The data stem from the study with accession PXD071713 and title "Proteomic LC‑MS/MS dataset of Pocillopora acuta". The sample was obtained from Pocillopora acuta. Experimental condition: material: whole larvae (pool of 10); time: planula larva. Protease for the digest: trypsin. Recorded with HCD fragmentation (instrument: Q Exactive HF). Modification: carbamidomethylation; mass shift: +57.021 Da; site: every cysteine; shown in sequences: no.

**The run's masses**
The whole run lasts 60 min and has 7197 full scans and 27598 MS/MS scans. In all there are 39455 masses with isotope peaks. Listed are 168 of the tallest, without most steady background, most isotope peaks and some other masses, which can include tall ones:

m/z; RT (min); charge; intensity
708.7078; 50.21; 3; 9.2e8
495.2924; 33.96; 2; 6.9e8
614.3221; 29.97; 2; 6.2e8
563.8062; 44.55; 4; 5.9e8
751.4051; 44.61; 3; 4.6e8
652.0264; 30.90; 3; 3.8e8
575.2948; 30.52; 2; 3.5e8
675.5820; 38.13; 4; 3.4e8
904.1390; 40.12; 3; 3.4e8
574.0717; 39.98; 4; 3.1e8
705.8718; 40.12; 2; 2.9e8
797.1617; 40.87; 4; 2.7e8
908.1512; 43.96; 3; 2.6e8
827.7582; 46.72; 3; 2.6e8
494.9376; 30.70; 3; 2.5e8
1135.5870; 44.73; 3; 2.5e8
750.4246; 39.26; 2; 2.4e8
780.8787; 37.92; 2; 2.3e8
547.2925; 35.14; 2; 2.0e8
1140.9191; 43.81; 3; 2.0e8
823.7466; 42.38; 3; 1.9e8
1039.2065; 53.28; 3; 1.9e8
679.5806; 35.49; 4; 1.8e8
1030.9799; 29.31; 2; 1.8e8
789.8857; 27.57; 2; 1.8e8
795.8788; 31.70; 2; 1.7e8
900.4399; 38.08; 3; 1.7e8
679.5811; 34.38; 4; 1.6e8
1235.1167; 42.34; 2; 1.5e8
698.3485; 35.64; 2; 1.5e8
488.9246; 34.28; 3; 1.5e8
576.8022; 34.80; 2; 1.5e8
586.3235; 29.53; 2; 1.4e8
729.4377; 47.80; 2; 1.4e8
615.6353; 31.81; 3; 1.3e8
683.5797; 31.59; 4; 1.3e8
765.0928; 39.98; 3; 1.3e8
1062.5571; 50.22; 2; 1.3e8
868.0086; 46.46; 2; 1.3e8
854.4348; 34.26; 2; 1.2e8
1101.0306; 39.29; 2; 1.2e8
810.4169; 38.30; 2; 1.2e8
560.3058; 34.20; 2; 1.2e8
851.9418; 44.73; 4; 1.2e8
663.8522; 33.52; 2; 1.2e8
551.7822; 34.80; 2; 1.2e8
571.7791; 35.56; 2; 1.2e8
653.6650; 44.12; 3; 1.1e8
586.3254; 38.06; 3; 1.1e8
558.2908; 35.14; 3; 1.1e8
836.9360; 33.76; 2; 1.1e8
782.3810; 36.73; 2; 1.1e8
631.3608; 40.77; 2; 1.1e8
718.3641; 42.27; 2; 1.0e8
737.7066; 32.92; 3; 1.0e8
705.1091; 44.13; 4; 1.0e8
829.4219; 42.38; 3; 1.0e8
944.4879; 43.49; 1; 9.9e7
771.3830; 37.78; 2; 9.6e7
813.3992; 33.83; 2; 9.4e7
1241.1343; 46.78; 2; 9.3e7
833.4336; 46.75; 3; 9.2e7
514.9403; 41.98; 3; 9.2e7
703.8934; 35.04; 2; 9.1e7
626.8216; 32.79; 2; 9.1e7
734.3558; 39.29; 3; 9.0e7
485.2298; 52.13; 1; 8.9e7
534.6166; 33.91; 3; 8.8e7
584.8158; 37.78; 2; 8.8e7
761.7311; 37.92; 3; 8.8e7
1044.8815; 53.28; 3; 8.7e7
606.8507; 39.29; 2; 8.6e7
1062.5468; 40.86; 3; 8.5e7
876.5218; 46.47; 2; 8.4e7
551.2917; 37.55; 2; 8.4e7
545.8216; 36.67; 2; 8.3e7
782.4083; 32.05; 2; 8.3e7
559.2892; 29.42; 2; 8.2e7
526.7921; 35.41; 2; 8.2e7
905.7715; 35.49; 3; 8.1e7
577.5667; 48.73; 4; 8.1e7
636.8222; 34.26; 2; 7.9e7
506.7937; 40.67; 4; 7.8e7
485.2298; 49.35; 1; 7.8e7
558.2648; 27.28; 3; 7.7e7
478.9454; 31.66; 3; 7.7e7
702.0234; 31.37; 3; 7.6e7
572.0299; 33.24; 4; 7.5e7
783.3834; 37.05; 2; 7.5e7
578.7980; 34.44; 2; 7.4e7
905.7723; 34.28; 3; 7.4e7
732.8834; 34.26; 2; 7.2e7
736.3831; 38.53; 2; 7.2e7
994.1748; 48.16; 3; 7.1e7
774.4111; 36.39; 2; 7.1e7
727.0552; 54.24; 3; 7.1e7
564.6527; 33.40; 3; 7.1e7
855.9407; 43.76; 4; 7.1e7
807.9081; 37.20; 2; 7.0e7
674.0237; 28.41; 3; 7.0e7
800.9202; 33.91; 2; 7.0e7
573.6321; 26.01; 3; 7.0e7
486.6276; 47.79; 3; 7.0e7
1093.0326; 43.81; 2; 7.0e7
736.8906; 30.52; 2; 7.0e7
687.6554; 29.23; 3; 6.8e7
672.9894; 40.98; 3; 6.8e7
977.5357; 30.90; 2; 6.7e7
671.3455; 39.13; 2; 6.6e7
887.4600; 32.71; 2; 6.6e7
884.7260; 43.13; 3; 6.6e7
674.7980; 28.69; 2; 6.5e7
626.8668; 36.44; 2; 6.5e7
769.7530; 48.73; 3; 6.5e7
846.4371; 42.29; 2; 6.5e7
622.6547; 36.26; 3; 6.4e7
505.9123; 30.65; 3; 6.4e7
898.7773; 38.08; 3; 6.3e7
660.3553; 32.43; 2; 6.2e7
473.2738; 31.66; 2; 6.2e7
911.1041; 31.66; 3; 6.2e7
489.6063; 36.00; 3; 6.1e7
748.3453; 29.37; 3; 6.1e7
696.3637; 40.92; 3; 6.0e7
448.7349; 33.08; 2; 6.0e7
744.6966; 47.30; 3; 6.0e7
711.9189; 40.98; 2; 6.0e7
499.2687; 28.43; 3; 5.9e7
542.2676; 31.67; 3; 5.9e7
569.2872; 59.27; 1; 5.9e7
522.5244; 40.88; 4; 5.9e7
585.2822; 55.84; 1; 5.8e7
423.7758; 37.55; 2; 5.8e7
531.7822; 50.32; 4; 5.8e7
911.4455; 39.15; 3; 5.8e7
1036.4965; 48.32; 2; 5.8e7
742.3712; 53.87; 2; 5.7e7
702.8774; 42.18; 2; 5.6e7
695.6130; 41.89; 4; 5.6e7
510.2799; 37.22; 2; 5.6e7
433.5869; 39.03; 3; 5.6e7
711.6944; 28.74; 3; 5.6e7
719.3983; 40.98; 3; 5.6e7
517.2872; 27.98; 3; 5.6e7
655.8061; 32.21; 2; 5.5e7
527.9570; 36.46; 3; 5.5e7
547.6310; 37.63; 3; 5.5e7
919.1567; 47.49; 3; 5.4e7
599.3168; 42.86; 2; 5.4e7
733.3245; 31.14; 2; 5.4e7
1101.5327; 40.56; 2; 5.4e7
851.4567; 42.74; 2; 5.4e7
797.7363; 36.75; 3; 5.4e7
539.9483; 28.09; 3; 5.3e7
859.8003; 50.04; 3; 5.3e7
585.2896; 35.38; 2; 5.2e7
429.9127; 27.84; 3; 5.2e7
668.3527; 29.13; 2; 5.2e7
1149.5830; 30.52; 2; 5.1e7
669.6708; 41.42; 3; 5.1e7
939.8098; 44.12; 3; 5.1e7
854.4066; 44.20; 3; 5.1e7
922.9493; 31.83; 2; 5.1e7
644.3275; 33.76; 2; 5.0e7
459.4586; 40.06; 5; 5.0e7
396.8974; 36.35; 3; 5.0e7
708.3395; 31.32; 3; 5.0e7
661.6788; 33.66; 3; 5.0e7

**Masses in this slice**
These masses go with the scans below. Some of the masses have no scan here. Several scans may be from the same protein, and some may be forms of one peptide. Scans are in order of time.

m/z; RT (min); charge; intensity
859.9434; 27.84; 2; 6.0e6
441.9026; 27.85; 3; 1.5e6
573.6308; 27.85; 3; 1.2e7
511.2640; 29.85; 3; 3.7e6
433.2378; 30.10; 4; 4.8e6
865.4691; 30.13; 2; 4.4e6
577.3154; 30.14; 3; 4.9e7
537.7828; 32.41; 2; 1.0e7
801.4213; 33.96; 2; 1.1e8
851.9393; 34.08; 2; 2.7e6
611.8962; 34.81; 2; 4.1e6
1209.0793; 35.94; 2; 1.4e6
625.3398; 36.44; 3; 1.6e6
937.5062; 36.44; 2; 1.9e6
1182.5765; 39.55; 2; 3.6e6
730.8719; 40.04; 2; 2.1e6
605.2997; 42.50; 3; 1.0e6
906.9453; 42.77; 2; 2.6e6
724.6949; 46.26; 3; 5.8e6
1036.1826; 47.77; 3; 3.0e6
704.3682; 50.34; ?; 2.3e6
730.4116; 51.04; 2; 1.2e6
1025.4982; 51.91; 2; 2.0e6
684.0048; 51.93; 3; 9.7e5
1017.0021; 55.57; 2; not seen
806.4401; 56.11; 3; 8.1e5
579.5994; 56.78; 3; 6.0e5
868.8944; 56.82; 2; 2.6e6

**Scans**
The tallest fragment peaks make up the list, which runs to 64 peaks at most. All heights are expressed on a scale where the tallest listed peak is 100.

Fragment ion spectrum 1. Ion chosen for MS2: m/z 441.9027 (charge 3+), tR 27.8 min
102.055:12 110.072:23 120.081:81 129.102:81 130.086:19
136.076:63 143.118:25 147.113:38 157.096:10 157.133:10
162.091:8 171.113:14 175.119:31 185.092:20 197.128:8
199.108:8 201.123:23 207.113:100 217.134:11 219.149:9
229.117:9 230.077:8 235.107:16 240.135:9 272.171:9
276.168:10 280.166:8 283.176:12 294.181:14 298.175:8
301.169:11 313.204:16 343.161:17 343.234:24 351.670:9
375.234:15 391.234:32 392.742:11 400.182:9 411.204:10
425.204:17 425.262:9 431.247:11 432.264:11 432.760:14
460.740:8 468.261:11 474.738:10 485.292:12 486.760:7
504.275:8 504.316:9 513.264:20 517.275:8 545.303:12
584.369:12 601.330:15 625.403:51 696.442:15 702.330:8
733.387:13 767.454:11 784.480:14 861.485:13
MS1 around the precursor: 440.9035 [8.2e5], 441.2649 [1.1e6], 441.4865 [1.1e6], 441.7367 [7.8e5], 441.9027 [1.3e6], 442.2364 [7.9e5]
What each peak is: 102.055 [imm. E]; 120.081 [imm. F]; 129.102 [y1-H2O]; 130.086 [y1-NH3]; 147.113 [y1]; 207.113 [a2]; 235.107 [b2]; 276.168 [y2-H2O]; 294.181 [y2]; 301.169 [y5-H2O++]; 343.161 [int(NDL)]; 391.234 [y3]; 431.247 [y7++]; 486.760 [y8-H2O++]; 504.316 [y4]; 545.303 [y9++]; 601.330 [y5-H2O]; 733.387 [y6]; 861.485 [y7]
Peptide call: SFVEKNDLPFK
P(correct): 0.99
Runners-up: -
From: VWFA domain-containing protein (pdam_00013171, A0A3M6ULB2, Pocillopora damicornis)

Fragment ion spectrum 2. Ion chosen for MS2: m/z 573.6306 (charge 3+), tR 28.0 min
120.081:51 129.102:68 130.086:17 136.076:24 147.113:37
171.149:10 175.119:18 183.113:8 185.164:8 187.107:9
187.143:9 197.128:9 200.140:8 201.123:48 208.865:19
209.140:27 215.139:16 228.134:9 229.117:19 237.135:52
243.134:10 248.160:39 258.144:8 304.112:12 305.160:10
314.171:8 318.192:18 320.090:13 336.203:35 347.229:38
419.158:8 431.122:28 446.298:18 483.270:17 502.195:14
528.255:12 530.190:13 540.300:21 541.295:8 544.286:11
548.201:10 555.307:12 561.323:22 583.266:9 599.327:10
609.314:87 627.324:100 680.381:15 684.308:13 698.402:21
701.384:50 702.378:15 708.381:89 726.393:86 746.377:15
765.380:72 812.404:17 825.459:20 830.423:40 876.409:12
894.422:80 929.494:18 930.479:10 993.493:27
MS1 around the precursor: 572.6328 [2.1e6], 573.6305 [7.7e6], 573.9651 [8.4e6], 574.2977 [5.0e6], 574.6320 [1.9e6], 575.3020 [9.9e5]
What each peak is: 120.081 [imm. F]; 129.102 [y1-H2O]; 130.086 [y1-NH3]; 147.113 [y1]; 183.113 [int(VT-H2O)]; 187.107 [int(SV)]; 201.123 [int(VT)]; 209.140 [a2]; 215.139 [y4-NH3++]; 229.117 [int(VE)]; 237.135 [b2]; 248.160 [y2]; 305.160 [b6-H2O++]; 314.171 [int(DVV)]; 318.192 [b3-H2O]; 320.090 [int(GM(ox)D)]; 336.203 [b3]; 347.229 [y3]; 419.158 [int(GM(ox)DV)]; 446.298 [y4]; 483.270 [b4]; 561.323 [y5]; 599.327 [a6]; 609.314 [b6-H2O]; 627.324 [b6]; 698.402 [a7]; 701.384 [y7-CH4SO]; 708.381 [b7-H2O]; 726.393 [b7]; 765.380 [y7]; 825.459 [b8]; 830.423 [y8-CH4SO]; 876.409 [y8-H2O]; 894.422 [y8]; 929.494 [y9-CH4SO]; 993.493 [y9]
Peptide call: HVVFGSVVEGM(ox)DVVTK
P(correct): 0.99
Runners-up: -
From: Peptidyl-prolyl cis-trans isomerase (pdam_00014263, A0A3M6UIN0, Pocillopora damicornis)

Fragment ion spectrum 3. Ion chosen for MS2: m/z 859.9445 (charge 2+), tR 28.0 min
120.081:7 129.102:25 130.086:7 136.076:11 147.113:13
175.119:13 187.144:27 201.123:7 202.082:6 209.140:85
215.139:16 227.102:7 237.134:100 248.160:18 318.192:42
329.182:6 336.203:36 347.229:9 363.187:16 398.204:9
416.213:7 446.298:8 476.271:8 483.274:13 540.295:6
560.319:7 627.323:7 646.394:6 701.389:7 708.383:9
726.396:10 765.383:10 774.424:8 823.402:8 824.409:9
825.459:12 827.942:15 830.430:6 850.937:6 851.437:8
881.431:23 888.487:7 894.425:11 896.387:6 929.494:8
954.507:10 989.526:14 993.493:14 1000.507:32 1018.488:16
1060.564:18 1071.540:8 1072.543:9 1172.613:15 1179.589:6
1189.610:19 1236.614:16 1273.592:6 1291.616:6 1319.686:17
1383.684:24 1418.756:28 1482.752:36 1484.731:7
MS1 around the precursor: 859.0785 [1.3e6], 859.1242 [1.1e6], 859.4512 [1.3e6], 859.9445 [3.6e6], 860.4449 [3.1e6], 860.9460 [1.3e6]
Same neutral mass as scan 2, in a different charge state and at about the same time. Recurring here: scan 2's b8, y1, y2, y3, y4, y7, y8 and y9.
What each peak is: 120.081 [imm. F]; 129.102 [y1-H2O]; 130.086 [y1-NH3]; 147.113 [y1]; 201.123 [int(VT)]; 209.140 [a2]; 237.134 [b2]; 248.160 [y2]; 318.192 [b3-H2O]; 336.203 [b3]; 347.229 [y3]; 446.298 [y4]; 483.274 [b4]; 540.295 [b5]; 627.323 [b6]; 708.383 [b7-H2O]; 726.396 [b7]; 765.383 [y7]; 825.459 [b8]; 827.942 [precursor-CH4SO++]; 830.430 [y8-CH4SO]; 850.937 [precursor-H2O++]; 851.437 [precursor-NH3++]; 894.425 [y8]; 929.494 [y9-CH4SO]; 954.507 [b9]; 993.493 [y9]; 1172.613 [y12-CH4SO]; 1179.589 [y11]; 1236.614 [y12]; 1273.592 [b12]; 1319.686 [y13-CH4SO]; 1383.684 [y13]; 1418.756 [y14-CH4SO]; 1482.752 [y14]
Peptide call: HVVFGSVVEGM(ox)DVVTK
P(correct): 0.99
Runners-up: -
From: Peptidyl-prolyl cis-trans isomerase (pdam_00014263, A0A3M6UIN0, Pocillopora damicornis)

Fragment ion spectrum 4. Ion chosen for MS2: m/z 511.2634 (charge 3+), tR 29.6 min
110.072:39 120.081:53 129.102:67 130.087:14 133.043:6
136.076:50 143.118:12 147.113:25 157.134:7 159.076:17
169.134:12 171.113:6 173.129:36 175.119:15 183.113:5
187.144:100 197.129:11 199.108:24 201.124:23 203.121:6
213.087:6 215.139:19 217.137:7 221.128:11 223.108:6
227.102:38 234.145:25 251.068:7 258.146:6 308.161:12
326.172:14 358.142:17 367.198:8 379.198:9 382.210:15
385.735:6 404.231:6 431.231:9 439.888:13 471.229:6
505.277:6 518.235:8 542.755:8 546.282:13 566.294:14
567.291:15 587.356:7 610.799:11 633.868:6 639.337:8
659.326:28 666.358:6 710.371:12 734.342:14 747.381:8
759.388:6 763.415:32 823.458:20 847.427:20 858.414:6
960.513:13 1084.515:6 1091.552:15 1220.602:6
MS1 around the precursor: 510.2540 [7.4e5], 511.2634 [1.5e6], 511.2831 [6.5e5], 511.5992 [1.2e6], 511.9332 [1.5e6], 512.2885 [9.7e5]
What each peak is: 129.102 [y1-H2O]; 130.087 [y1-NH3]; 147.113 [y1]; 187.144 [a2]; 197.129 [b2-H2O]; 215.139 [b2]; 234.145 [y2]; 358.142 [int(PEM)]; 439.888 [y11+++]; 471.229 [int(LPEM)]; 505.277 [y4]; 546.282 [y9++]; 610.799 [y10++]; 659.326 [y11++]; 734.342 [y6]; 847.427 [y7]; 960.513 [y8]; 1091.552 [y9]; 1220.602 [y10]
Peptide call: TLPEMLLNDRDSK
P(correct): 0.99
Runners-up: -
From: VWFA domain-containing protein (pdam_00008052, A0A3M6TE67, Pocillopora damicornis)

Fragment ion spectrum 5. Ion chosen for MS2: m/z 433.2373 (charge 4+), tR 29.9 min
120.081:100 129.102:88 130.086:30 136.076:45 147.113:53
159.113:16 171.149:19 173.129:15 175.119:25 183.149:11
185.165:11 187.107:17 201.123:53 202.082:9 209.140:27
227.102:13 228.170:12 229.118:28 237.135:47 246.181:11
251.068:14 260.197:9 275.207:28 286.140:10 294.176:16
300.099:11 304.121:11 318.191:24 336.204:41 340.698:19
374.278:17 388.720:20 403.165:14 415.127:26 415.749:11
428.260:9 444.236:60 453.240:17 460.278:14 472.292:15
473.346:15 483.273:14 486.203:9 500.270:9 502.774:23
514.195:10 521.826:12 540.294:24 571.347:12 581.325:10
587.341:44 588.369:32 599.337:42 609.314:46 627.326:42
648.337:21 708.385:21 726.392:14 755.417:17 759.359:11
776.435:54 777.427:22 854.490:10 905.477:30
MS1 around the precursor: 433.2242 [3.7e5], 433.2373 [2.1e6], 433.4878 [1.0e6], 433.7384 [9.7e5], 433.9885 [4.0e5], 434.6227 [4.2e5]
What each peak is: 120.081 [imm. F]; 129.102 [y1-H2O]; 130.086 [y1-NH3]; 147.113 [y1]; 159.113 [int(SV-CO)]; 187.107 [int(SV)]; 201.123 [int(VE-CO)]; 209.140 [a2]; 228.170 [int(VK)]; 229.118 [int(VE)]; 237.135 [b2]; 275.207 [y2]; 286.140 [int(VEG)]; 318.191 [b3-H2O]; 336.204 [b3]; 374.278 [y3]; 388.720 [y7++]; 403.165 [int(GMDV)]; 444.236 [y8-H2O++]; 453.240 [y8++]; 473.346 [y4]; 483.273 [b4]; 502.774 [y9++]; 540.294 [b5]; 571.347 [y5-NH3]; 588.369 [y5]; 609.314 [b6-H2O]; 627.326 [b6]; 708.385 [b7-H2O]; 726.392 [b7]; 776.435 [y7]; 905.477 [y8]
Peptide call: HVVFGSVVEGMDVVKK
P(correct): 0.99
Runners-up: -
From: a variant or close relative of Peptidyl-prolyl cis-trans isomerase (pdam_00014263, A0A3M6UIN0, Pocillopora damicornis)

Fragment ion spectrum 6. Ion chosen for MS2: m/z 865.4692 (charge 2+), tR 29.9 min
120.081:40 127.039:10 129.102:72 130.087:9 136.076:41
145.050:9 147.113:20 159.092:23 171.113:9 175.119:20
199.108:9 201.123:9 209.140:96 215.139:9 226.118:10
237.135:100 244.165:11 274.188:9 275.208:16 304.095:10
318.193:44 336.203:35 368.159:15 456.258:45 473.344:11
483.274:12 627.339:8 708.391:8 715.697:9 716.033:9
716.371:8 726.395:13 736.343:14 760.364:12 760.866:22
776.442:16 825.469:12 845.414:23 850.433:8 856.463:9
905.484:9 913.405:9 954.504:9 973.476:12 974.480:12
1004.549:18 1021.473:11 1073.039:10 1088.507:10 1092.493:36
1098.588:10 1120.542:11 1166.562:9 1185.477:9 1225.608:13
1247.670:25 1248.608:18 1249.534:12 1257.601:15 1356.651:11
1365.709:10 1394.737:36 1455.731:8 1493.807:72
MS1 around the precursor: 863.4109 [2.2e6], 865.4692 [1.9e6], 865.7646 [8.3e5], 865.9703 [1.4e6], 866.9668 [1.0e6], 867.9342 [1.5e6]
Same neutral mass as scan 5, in a different charge state and at about the same time. Recurring here: scan 5's b3, b4, b7, y1, y2, y4, y7 and y8.
What each peak is: 120.081 [imm. F]; 129.102 [y1-H2O]; 130.087 [y1-NH3]; 147.113 [y1]; 209.140 [a2]; 237.135 [b2]; 275.208 [y2]; 304.095 [int(GMD)]; 318.193 [b3-H2O]; 336.203 [b3]; 473.344 [y4]; 483.274 [b4]; 708.391 [b7-H2O]; 726.395 [b7]; 776.442 [y7]; 825.469 [b8]; 856.463 [precursor-H2O++]; 905.484 [y8]; 954.504 [b9]; 1004.549 [y9]; 1247.670 [y12]; 1257.601 [b12]; 1356.651 [b13]; 1394.737 [y13]; 1455.731 [b14]; 1493.807 [y14]
Peptide call: HVVFGSVVEGMDVVKK
P(correct): 0.99
Runners-up: -
From: a variant or close relative of Peptidyl-prolyl cis-trans isomerase (pdam_00014263, A0A3M6UIN0, Pocillopora damicornis)

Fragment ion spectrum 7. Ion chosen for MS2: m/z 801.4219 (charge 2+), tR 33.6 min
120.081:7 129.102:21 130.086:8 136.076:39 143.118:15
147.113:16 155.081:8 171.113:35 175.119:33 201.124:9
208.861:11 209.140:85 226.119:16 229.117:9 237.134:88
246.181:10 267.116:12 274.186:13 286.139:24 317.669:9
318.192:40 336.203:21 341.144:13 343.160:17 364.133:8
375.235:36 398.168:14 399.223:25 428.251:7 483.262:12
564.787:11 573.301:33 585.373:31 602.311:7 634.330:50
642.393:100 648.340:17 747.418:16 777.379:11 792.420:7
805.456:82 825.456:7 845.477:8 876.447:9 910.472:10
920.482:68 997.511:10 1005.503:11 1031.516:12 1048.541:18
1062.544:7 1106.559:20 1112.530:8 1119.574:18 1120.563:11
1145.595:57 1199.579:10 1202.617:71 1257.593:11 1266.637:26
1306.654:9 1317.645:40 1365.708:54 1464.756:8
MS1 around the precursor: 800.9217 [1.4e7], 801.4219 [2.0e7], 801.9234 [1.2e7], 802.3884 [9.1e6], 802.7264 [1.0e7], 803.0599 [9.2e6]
Against scan 5, the neutral mass is about 128.09 Da lighter. Recurring here: that scan's b2, b3 and y1. Moved by the same mass: that scan's y3 to 246.181 (y2 here), y7 to 648.340 (y6 here), y8 to 777.379 (y7 here).
What each peak is: 120.081 [imm. F]; 129.102 [y1-H2O]; 130.086 [y1-NH3]; 147.113 [y1]; 209.140 [a2]; 237.134 [b2]; 246.181 [y2]; 286.139 [int(VEG)]; 318.192 [b3-H2O]; 336.203 [b3]; 573.301 [y5-H2O]; 648.340 [y6]; 777.379 [y7]; 792.420 [precursor-H2O++]; 825.456 [b8]; 876.447 [y8]; 1062.544 [y10]; 1119.574 [y11]; 1257.593 [b12]; 1266.637 [y12]; 1365.708 [y13]
Peptide call: HVVFGSVVEGMDVVK
P(correct): 0.99
Runners-up: -
From: a variant or close relative of Peptidyl-prolyl cis-trans isomerase (pdam_00014263, A0A3M6UIN0, Pocillopora damicornis)

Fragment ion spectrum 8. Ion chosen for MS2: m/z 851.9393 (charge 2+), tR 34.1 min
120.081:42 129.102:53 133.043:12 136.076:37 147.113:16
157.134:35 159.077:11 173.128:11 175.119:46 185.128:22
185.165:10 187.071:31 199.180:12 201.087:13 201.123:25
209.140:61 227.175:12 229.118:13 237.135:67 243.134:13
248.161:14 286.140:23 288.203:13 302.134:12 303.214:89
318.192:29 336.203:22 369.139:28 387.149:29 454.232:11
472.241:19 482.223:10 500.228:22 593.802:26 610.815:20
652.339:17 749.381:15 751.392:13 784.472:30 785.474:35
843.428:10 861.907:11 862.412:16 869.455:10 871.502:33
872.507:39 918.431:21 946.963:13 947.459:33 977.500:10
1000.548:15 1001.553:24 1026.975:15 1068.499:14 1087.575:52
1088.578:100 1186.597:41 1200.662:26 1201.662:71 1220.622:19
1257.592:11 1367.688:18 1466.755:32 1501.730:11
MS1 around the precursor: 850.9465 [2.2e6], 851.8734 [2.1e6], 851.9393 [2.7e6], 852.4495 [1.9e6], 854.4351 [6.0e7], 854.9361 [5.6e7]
Against scan 2, the neutral mass is about 16.01 Da lighter. Shared peaks include scan 2's b2, b3, y1 and y2. Moved by the same mass: that scan's y7 to 749.381, y9 to 977.500.
What each peak is: 120.081 [imm. F]; 129.102 [y1-H2O]; 147.113 [y1]; 209.140 [a2]; 237.135 [b2]; 248.161 [y2]; 286.140 [int(VEG)]; 318.192 [b3-H2O]; 336.203 [b3]; 610.815 [y12++]; 749.381 [y7]; 843.428 [precursor-NH3++]; 977.500 [y9]; 1220.622 [y12]; 1257.592 [b12]; 1367.688 [y13]; 1466.755 [y14]
Peptide call: HVVFGSVVEGMDVVTK
P(correct): 0.90
Runners-up: -
From: Peptidyl-prolyl cis-trans isomerase (pdam_00014263, A0A3M6UIN0, Pocillopora damicornis)

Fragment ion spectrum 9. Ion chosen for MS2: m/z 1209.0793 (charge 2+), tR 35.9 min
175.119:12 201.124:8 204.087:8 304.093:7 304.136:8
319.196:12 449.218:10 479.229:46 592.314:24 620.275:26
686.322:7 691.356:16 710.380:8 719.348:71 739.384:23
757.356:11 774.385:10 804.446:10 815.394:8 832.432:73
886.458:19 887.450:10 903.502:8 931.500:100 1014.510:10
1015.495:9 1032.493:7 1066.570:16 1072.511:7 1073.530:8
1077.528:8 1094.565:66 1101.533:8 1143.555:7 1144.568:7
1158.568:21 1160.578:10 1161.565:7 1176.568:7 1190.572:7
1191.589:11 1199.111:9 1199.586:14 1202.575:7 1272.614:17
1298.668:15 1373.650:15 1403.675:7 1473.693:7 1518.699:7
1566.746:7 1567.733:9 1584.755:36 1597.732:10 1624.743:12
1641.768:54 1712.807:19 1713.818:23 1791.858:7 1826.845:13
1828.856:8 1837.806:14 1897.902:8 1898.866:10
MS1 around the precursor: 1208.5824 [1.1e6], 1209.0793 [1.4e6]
What each peak is: 201.124 [y2-NH3]; 319.196 [y3]; 479.229 [y4]; 592.314 [y5]; 686.322 [b7-NH3]; 710.380 [b8-CH4SO]; 739.384 [y6]; 757.356 [b8-NH3]; 774.385 [b8]; 886.458 [y7]; 1014.510 [y8]; 1101.533 [y9]; 1143.555 [b12]; 1144.568 [b12 iso1]; 1158.568 [y10]; 1272.614 [y11]; 1373.650 [y12]; 1566.746 [y14-H2O]; 1567.733 [y14-NH3]; 1584.755 [y14]; 1624.743 [y15-NH3]; 1641.768 [y15]; 1712.807 [y16]; 1713.818 [y16 iso1]; 1826.845 [y17]; 1897.902 [y18]
Peptide call: GILSM(ox)ANAGPNTNGSQFFICTAK at M+2
P(correct): 0.99
Runners-up: -
From: Peptidyl-prolyl cis-trans isomerase (pdam_00014263, A0A3M6UIN0, Pocillopora damicornis)

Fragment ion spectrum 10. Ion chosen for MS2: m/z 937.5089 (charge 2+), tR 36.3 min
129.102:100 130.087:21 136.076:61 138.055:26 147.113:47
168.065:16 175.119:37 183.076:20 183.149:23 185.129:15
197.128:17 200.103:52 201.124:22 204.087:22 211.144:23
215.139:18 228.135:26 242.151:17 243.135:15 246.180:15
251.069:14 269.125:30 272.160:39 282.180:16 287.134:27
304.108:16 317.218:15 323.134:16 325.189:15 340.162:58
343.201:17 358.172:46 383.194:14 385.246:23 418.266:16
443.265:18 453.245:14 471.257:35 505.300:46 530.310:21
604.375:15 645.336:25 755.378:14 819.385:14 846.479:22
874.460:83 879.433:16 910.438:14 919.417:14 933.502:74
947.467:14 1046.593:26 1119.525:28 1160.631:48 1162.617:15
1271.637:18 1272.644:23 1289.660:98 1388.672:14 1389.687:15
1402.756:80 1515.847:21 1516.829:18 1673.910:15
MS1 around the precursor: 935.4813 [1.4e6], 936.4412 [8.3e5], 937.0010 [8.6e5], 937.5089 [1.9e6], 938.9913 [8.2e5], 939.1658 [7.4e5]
What each peak is: 129.102 [y1-H2O]; 130.087 [y1-NH3]; 147.113 [y1]; 183.076 [b2-NH3]; 185.129 [int(AI)]; 200.103 [b2]; 201.124 [int(LS)]; 215.139 [int(IE-CO)]; 228.135 [int(NL)]; 243.135 [int(IE)]; 246.180 [y2]; 269.125 [b3-H2O]; 272.160 [int(SAI)]; 287.134 [b3]; 317.218 [y3]; 340.162 [b4-H2O]; 358.172 [b4]; 385.246 [int(SAII)]; 418.266 [y4]; 443.265 [a5]; 453.245 [b5-H2O]; 471.257 [b5]; 505.300 [y5]; 604.375 [y6]; 645.336 [y12++]; 846.479 [y8]; 933.502 [y9]; 1046.593 [y10]; 1160.631 [y11]; 1272.644 [y12-NH3]; 1289.660 [y12]; 1402.756 [y13]; 1515.847 [y14]; 1673.910 [y16]
Peptide call: AQSAIIENLSNQVSTAVK at M+1
P(correct): 0.99
Runners-up: -
From: Uncharacterized protein (pdam_00017331, A0A3M6UIQ0, Pocillopora damicornis)

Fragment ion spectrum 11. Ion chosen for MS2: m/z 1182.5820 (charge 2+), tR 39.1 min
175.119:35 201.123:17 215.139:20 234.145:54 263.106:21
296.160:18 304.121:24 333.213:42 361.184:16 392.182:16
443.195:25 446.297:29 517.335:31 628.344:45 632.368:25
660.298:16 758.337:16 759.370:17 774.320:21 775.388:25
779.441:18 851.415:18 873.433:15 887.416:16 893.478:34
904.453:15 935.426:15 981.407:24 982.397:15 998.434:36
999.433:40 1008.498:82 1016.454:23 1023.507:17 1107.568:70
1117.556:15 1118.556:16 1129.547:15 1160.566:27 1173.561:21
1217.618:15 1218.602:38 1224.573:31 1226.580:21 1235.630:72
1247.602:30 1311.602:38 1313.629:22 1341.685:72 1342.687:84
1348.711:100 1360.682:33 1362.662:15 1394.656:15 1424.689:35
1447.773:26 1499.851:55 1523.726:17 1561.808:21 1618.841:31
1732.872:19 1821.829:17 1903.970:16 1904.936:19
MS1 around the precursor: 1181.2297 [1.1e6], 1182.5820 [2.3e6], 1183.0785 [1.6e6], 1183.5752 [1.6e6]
What each peak is: 215.139 [a2]; 234.145 [y2]; 296.160 [b3-H2O]; 333.213 [y3]; 443.195 [b4-H2O]; 446.297 [y4]; 517.335 [y5]; 632.368 [y6]; 779.441 [y7]; 893.478 [y8]; 998.434 [b10-H2O]; 999.433 [b10-NH3]; 1008.498 [y9]; 1016.454 [b10]; 1107.568 [y10]; 1129.547 [b11]; 1173.561 [precursor-H2O++]; 1217.618 [y11-H2O]; 1218.602 [y11-NH3]; 1235.630 [y11]; 1348.711 [y12]; 1447.773 [y13]; 1561.808 [y14]; 1618.841 [y15]; 1732.872 [y16]; 1903.970 [y18]
Peptide call: EIAM(ox)GNNGNVLQVDNFDALVSK
P(correct): 0.99
Runners-up: -
From: VWFA domain-containing protein (pdam_00008052, A0A3M6TE67, Pocillopora damicornis)

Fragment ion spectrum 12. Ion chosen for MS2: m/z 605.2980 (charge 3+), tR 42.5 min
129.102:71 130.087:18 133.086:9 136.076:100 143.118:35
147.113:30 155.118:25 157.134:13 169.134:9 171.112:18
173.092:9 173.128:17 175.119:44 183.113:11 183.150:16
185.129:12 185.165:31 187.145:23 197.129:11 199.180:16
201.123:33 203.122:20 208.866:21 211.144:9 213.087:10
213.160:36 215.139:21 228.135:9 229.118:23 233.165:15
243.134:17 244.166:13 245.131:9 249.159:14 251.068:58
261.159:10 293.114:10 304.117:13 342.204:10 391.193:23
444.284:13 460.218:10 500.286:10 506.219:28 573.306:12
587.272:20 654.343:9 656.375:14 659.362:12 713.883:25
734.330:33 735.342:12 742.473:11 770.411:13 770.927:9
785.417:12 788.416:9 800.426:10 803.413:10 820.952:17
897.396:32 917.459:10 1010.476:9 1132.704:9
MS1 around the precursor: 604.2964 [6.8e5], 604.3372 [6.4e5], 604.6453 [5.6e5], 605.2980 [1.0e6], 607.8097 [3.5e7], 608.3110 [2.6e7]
What each peak is: 136.076 [imm. Y]; 175.119 [y1]; 185.165 [a2]; 213.160 [b2]; 391.193 [y3]; 460.218 [int(PGTGF)]; 506.219 [y4]; 573.306 [int(PGTGFL)]; 587.272 [y5-H2O]; 734.330 [y6]; 735.342 [y13++]; 803.413 [b8]; 897.396 [y7]; 1010.476 [y8]
Peptide call: VLMPGTGFLYEVDTDR at M+1
P(correct): 0.99
Runners-up: -
From: VWFA domain-containing protein (pdam_00013171, A0A3M6ULB2, Pocillopora damicornis)

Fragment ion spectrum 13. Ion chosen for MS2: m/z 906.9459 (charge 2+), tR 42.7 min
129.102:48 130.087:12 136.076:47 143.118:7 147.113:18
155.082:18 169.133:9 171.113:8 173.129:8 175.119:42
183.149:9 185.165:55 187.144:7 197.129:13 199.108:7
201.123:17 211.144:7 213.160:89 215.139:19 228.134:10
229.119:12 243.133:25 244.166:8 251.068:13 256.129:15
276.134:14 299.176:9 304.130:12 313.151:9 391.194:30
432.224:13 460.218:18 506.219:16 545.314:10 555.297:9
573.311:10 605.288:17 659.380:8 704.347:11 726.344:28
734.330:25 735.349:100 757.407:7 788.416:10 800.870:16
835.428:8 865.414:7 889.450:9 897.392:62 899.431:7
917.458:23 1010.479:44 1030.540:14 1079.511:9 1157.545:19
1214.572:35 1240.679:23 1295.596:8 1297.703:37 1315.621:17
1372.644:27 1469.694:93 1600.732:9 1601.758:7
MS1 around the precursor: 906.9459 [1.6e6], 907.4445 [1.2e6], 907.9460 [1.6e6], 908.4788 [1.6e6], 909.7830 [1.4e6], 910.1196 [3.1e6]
What each peak is: 136.076 [imm. Y]; 155.082 [int(PG)]; 175.119 [y1]; 185.165 [a2]; 201.123 [int(EV-CO)]; 213.160 [b2]; 229.119 [int(EV)]; 256.129 [int(PGT)]; 313.151 [int(PGTG)]; 391.194 [y3]; 460.218 [int(PGTGF)]; 506.219 [y4]; 605.288 [y5]; 726.344 [y13-H2O++]; 734.330 [y6]; 735.349 [y13++]; 800.870 [y14++]; 897.392 [y7]; 1010.479 [y8]; 1157.545 [y9]; 1214.572 [y10]; 1315.621 [y11]; 1372.644 [y12]; 1469.694 [y13]; 1600.732 [y14]
Peptide call: VLMPGTGFLYEVDTDR
P(correct): 0.99
Runners-up: -
From: VWFA domain-containing protein (pdam_00013171, A0A3M6ULB2, Pocillopora damicornis)

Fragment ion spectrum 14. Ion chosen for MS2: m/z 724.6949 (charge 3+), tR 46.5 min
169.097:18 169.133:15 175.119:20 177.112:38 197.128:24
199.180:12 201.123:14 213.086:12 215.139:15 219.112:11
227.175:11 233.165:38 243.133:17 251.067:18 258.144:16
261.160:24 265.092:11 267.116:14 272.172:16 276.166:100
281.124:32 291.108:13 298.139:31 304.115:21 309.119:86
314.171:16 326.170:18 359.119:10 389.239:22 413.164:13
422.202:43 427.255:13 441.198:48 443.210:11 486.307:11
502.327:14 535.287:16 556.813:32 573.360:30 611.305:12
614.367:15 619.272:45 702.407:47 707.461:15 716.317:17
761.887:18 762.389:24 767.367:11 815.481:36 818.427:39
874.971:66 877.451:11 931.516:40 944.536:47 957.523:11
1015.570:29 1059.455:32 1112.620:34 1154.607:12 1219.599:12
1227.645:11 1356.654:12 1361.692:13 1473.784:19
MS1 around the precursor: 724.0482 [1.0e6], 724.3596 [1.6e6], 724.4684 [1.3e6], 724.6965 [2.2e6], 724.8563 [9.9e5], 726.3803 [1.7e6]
What each peak is: no assignments
Peptide call: not identified
Part of the spectrum fits: LFENDPVEDPAEIEALIEK [z=3] - 261.160 [b2]; 389.239 [y3]; 502.327 [y4]; 573.360 [y5]; 619.272 [b5]; 702.407 [y6]; 944.536 [y8]; 1015.570 [y9]; 1112.620 [y10]; 1227.645 [y11]

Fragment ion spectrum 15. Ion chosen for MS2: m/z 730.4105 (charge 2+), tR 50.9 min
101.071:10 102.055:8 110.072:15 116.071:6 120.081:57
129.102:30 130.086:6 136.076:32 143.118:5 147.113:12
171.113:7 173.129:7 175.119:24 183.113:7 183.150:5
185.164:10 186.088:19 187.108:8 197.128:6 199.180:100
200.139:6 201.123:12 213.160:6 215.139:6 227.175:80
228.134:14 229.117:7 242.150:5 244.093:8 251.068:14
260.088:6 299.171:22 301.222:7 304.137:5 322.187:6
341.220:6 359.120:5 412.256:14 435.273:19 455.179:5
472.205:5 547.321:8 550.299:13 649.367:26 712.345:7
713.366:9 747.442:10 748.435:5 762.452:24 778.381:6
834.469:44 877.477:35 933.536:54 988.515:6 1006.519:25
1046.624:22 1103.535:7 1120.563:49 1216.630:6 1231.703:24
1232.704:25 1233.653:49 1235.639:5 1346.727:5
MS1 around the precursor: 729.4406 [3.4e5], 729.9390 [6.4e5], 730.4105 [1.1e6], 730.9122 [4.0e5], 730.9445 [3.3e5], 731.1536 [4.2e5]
What each peak is: 102.055 [imm. E]; 120.081 [imm. F]; 175.119 [y1]; 185.164 [int(IV-CO)]; 199.180 [a2]; 200.139 [int(LN-CO)]; 201.123 [int(DI-CO)]; 213.160 [int(IV)]; 227.175 [b2]; 228.134 [int(LN)]; 229.117 [int(DI)]; 244.093 [int(NE)]; 322.187 [y2]; 341.220 [int(LLN)]; 359.120 [int(NED)]; 435.273 [y3]; 472.205 [int(LNED)]; 550.299 [y4]; 649.367 [y5]; 762.452 [y6]; 877.477 [y7]; 988.515 [y8-H2O]; 1006.519 [y8]; 1103.535 [y9-NH3]; 1120.563 [y9]; 1216.630 [y10-NH3]; 1233.653 [y10]; 1346.727 [y11]
Peptide call: ILLNEDIVDLFR
P(correct): 0.99
Runners-up: -
From: T-complex protein 11-like protein 1 (pdam_00020425, A0A3M6TMF8, Pocillopora damicornis)
Probable co-eluting peptide: LIGQIVSSITASLR [z=2] - 412.256 [b4]; 547.321 [y5]; 834.469 [y8]; 933.536 [y9]; 1046.624 [y10]; 1231.703 [y12]

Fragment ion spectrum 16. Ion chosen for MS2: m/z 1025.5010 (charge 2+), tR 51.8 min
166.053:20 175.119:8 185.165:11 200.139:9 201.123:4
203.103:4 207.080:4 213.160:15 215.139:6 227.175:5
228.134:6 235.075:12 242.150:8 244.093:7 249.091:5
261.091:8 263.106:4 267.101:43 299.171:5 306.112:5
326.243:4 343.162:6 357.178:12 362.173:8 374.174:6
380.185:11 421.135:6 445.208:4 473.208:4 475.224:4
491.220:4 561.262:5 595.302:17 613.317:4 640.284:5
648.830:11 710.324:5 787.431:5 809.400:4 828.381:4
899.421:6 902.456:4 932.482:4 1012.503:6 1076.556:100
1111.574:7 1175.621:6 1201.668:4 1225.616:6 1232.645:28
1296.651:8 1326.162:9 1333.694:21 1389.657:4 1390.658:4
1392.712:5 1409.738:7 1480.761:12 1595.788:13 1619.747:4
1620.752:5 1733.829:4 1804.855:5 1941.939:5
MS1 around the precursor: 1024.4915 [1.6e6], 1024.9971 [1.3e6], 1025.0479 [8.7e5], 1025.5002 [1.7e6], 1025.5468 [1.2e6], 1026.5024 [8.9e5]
What each peak is: 166.053 [y1]; 203.103 [y2-CH4SO]; 249.091 [y2-H2O]; 267.101 [y2]; 299.171 [int(NAI)]; 343.162 [int(NDI)]; 362.173 [y3-H2O]; 374.174 [int(IME)]; 380.185 [y3]; 445.208 [int(AIME)]; 475.224 [int(MELT)]; 491.220 [y4-H2O]; 613.317 [b11++]; 648.830 [b12++]; 899.421 [b8]; 1012.503 [b9]; 1111.574 [b10]; 1225.616 [b11]; 1296.651 [b12]; 1392.712 [b13-NH3]; 1409.738 [b13]
Peptide call: ALKNNENDIVNAIMELTM(ox) at M+1
P(correct): 0.98
Runners-up: -
From: NAC-A/B domain-containing protein (pdam_00012583, A0A3M6U1C8, Pocillopora damicornis)

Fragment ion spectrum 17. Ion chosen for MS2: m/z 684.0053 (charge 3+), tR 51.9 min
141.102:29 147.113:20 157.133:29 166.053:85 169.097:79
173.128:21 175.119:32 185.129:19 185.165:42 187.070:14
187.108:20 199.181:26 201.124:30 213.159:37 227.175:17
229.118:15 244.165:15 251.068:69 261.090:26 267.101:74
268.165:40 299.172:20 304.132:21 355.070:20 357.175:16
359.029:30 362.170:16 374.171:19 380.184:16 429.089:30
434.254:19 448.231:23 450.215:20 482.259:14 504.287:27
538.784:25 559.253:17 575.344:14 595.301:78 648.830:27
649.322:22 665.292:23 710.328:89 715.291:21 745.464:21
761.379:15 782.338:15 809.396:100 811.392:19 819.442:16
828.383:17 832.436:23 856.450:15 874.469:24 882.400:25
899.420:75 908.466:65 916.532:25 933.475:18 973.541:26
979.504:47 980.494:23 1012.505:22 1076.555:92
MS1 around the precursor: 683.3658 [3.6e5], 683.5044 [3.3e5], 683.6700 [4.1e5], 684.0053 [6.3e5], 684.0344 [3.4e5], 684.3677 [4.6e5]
What each peak is: 157.133 [a2]; 166.053 [y1]; 185.129 [b2]; 267.101 [y2]; 299.172 [int(NAI)]; 362.170 [y3-H2O]; 380.184 [y3]; 450.215 [b8++]; 648.830 [b12++]; 882.400 [b8-NH3]; 899.420 [b8]; 933.475 [b17-H2O++]; 1012.505 [b9]
Peptide call: ALKNNENDIVNAIMELTM(ox) at M+1
P(correct): 0.85
Runners-up: -
From: NAC-A/B domain-containing protein (pdam_00012583, A0A3M6U1C8, Pocillopora damicornis)

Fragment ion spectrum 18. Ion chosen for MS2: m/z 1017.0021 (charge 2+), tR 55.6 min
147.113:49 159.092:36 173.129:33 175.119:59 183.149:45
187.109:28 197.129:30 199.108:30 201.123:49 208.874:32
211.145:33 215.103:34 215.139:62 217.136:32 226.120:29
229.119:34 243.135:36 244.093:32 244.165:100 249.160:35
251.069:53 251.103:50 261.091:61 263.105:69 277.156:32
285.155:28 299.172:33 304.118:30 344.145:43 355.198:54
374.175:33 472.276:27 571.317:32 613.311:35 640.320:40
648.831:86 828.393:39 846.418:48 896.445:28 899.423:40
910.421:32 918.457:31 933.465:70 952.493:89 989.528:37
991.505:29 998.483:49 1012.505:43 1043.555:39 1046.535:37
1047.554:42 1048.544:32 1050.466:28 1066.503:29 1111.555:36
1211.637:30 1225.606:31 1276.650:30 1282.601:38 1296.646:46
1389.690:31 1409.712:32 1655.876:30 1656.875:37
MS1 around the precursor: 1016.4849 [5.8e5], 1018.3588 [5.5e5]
What each peak is: 251.103 [y2]; 613.311 [b11++]; 640.320 [b12-NH3++]; 648.831 [b12++]; 899.423 [b8]; 933.465 [b17-H2O++]; 1012.505 [b9]; 1111.555 [b10]; 1225.606 [b11]; 1296.646 [b12]; 1409.712 [b13]
Peptide call: ALKNNENDIVNAIMELTM
P(correct): 0.90
Runners-up: -
From: NAC-A/B domain-containing protein (pdam_00012583, A0A3M6U1C8, Pocillopora damicornis)

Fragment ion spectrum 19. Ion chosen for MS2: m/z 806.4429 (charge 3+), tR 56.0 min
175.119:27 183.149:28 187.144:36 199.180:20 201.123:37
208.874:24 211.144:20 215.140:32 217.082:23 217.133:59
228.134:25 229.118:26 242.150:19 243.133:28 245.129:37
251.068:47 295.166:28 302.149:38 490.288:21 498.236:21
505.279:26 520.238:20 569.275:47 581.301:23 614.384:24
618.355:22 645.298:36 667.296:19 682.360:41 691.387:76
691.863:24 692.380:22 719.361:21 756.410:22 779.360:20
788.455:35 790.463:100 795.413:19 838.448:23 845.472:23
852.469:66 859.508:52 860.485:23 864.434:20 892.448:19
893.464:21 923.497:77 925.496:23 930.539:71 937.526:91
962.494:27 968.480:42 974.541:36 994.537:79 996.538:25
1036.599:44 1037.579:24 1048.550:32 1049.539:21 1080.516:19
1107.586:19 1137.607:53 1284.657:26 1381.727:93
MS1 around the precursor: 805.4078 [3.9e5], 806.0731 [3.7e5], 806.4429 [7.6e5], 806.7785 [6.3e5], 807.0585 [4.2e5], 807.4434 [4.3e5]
What each peak is: 490.288 [y4]; 682.360 [y11-H2O++]; 691.387 [b7]; 779.360 [int(PFYED(me)L)]; 790.463 [b8]; 937.526 [b9]; 974.541 [y8]; 1036.599 [b10]; 1137.607 [y9]; 1381.727 [y11]
Peptide call: VVGHNLAVFVPFYED(me)LLTEIK
P(correct): 0.30
Runners-up: VVGHNLAVFVPFYE(me)DLLTEIK (prob. 0.10)
The fragments leave the site open.
From: T-complex protein 11-like protein 1 (pdam_00020425, A0A3M6TMF8, Pocillopora damicornis), if the peptide is right

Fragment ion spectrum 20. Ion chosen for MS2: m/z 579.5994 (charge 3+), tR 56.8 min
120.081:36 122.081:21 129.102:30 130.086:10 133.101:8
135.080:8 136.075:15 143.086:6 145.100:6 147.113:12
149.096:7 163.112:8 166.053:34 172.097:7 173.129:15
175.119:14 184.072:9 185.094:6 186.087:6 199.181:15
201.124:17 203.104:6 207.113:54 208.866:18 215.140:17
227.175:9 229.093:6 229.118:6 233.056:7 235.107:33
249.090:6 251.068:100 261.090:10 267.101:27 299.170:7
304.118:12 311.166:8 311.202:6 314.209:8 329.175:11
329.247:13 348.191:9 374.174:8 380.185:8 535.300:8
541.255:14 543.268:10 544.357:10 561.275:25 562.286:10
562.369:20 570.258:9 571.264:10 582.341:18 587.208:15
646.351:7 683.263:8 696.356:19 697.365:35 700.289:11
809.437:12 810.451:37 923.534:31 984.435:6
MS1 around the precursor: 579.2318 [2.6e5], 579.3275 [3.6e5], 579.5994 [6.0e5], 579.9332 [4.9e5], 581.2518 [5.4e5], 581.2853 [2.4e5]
What each peak is: 166.053 [y1]; 203.104 [y2-CH4SO]; 229.093 [b2]; 249.090 [y2-H2O]; 267.101 [y2]; 380.185 [y3]; 587.208 [b5]; 683.263 [b6-NH3]; 700.289 [b6]; 984.435 [b9]
Peptide call: NNENDIVNAIMELTM(ox)
P(correct): 0.90
Runners-up: -
From: NAC-A/B domain-containing protein (pdam_00012583, A0A3M6U1C8, Pocillopora damicornis)

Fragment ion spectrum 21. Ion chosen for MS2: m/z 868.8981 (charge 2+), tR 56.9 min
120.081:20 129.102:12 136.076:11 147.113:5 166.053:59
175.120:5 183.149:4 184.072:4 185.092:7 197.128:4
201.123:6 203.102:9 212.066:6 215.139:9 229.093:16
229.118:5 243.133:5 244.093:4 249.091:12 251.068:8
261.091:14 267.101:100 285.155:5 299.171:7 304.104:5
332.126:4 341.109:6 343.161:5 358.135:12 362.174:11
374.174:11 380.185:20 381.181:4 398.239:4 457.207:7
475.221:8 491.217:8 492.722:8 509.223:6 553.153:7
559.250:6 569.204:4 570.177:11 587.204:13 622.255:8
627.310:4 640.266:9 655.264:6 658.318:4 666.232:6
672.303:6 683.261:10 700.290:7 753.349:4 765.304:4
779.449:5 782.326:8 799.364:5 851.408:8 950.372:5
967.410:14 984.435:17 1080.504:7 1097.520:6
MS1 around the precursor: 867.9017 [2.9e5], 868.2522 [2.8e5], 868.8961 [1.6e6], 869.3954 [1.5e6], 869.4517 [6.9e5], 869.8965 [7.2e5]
Same neutral mass as scan 20, in a different charge state and at about the same time. The peaks in common include scan 20's b2, b5, b6, b9, y1, y2 and y3.
What each peak is: 166.053 [y1]; 197.128 [int(LT-H2O)]; 201.123 [int(DI-CO)]; 203.102 [y2-CH4SO]; 212.066 [b2-NH3]; 215.139 [int(LT)]; 229.093 [b2]; 229.118 [int(DI)]; 243.133 [int(EL)]; 244.093 [int(NE)]; 249.091 [y2-H2O]; 261.091 [int(ME)]; 267.101 [y2]; 285.155 [int(VNA)]; 299.171 [int(NAI)]; 341.109 [b3-NH3]; 343.161 [int(NDI)]; 358.135 [b3]; 362.174 [y3-H2O]; 374.174 [int(IME)]; 380.185 [y3]; 398.239 [int(IVNA)]; 475.221 [int(MELT)]; 491.217 [y4-H2O]; 509.223 [y4]; 570.177 [b5-NH3]; 587.204 [b5]; 622.255 [y5-H2O]; 640.266 [y5]; 683.261 [b6-NH3]; 700.290 [b6]; 753.349 [y6]; 782.326 [b7-NH3]; 799.364 [b7]; 967.410 [b9-NH3]; 984.435 [b9]; 1080.504 [b10-NH3]; 1097.520 [b10]
Peptide call: NNENDIVNAIMELTM(ox)
P(correct): 0.99
Runners-up: -
From: NAC-A/B domain-containing protein (pdam_00012583, A0A3M6U1C8, Pocillopora damicornis)

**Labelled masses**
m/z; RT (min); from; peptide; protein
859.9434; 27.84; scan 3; HVVFGSVVEGM(ox)DVVTK; Peptidyl-prolyl cis-trans isomerase (A0A3M6UIN0)
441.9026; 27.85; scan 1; SFVEKNDLPFK; VWFA domain-containing protein (A0A3M6ULB2)
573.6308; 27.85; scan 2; HVVFGSVVEGM(ox)DVVTK; Peptidyl-prolyl cis-trans isomerase (A0A3M6UIN0)
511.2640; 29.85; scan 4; TLPEMLLNDRDSK; VWFA domain-containing protein (A0A3M6TE67)
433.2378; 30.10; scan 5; HVVFGSVVEGMDVVKK; a variant or close relative of Peptidyl-prolyl cis-trans isomerase (A0A3M6UIN0)
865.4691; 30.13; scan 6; HVVFGSVVEGMDVVKK; a variant or close relative of Peptidyl-prolyl cis-trans isomerase (A0A3M6UIN0)
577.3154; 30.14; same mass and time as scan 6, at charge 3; HVVFGSVVEGMDVVKK; a variant or close relative of Peptidyl-prolyl cis-trans isomerase (A0A3M6UIN0)
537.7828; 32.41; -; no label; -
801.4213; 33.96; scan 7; HVVFGSVVEGMDVVK; a variant or close relative of Peptidyl-prolyl cis-trans isomerase (A0A3M6UIN0)
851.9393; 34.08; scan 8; HVVFGSVVEGMDVVTK; Peptidyl-prolyl cis-trans isomerase (A0A3M6UIN0)
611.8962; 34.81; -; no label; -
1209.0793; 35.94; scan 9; GILSM(ox)ANAGPNTNGSQFFICTAK at M+2; Peptidyl-prolyl cis-trans isomerase (A0A3M6UIN0)
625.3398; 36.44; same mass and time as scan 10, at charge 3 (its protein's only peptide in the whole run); AQSAIIENLSNQVSTAVK at M+1; Uncharacterized protein (A0A3M6UIQ0) (rests on one peptide)
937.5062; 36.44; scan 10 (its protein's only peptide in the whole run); AQSAIIENLSNQVSTAVK at M+1; Uncharacterized protein (A0A3M6UIQ0) (rests on one peptide)
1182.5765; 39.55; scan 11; EIAM(ox)GNNGNVLQVDNFDALVSK; VWFA domain-containing protein (A0A3M6TE67)
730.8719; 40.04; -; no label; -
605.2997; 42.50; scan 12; VLMPGTGFLYEVDTDR at M+1; VWFA domain-containing protein (A0A3M6ULB2)
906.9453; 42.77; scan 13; VLMPGTGFLYEVDTDR; VWFA domain-containing protein (A0A3M6ULB2)
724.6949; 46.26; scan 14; no label; -
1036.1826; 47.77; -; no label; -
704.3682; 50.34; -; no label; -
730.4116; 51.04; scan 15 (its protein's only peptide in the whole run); ILLNEDIVDLFR; T-complex protein 11-like protein 1 (A0A3M6TMF8) (rests on one peptide)
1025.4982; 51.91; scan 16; ALKNNENDIVNAIMELTM(ox) at M+1; NAC-A/B domain-containing protein (A0A3M6U1C8)
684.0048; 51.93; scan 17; ALKNNENDIVNAIMELTM(ox) at M+1; NAC-A/B domain-containing protein (A0A3M6U1C8)
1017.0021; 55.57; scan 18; ALKNNENDIVNAIMELTM; NAC-A/B domain-containing protein (A0A3M6U1C8)
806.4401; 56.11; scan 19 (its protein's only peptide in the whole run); VVGHNLAVFVPFYED(me)LLTEIK (only a guess); T-complex protein 11-like protein 1 (A0A3M6TMF8), if the peptide is right (rests on one peptide)
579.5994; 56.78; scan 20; NNENDIVNAIMELTM(ox); NAC-A/B domain-containing protein (A0A3M6U1C8)
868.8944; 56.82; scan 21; NNENDIVNAIMELTM(ox); NAC-A/B domain-containing protein (A0A3M6U1C8)

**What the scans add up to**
- Scans 1, 12 and 13: 2 peptides of VWFA domain-containing protein (pdam_00013171, A0A3M6ULB2, Pocillopora damicornis). These scans cover residues 467-477 and 545-560 of its 560 residues.
- Scans 2, 3, 5, 6, 7, 8 and 9: 4 peptides of Peptidyl-prolyl cis-trans isomerase (pdam_00014263, A0A3M6UIN0, Pocillopora damicornis) or of its close relatives.
- Scans 4 and 11: 2 peptides of VWFA domain-containing protein (pdam_00008052, A0A3M6TE67, Pocillopora damicornis). These scans cover residues 45-57 and 363-384 of its 523 residues.
- Scans 16, 17, 18, 20 and 21: 2 peptides of NAC-A/B domain-containing protein (pdam_00012583, A0A3M6U1C8, Pocillopora damicornis). These scans cover residues 192-209 of its 209 residues.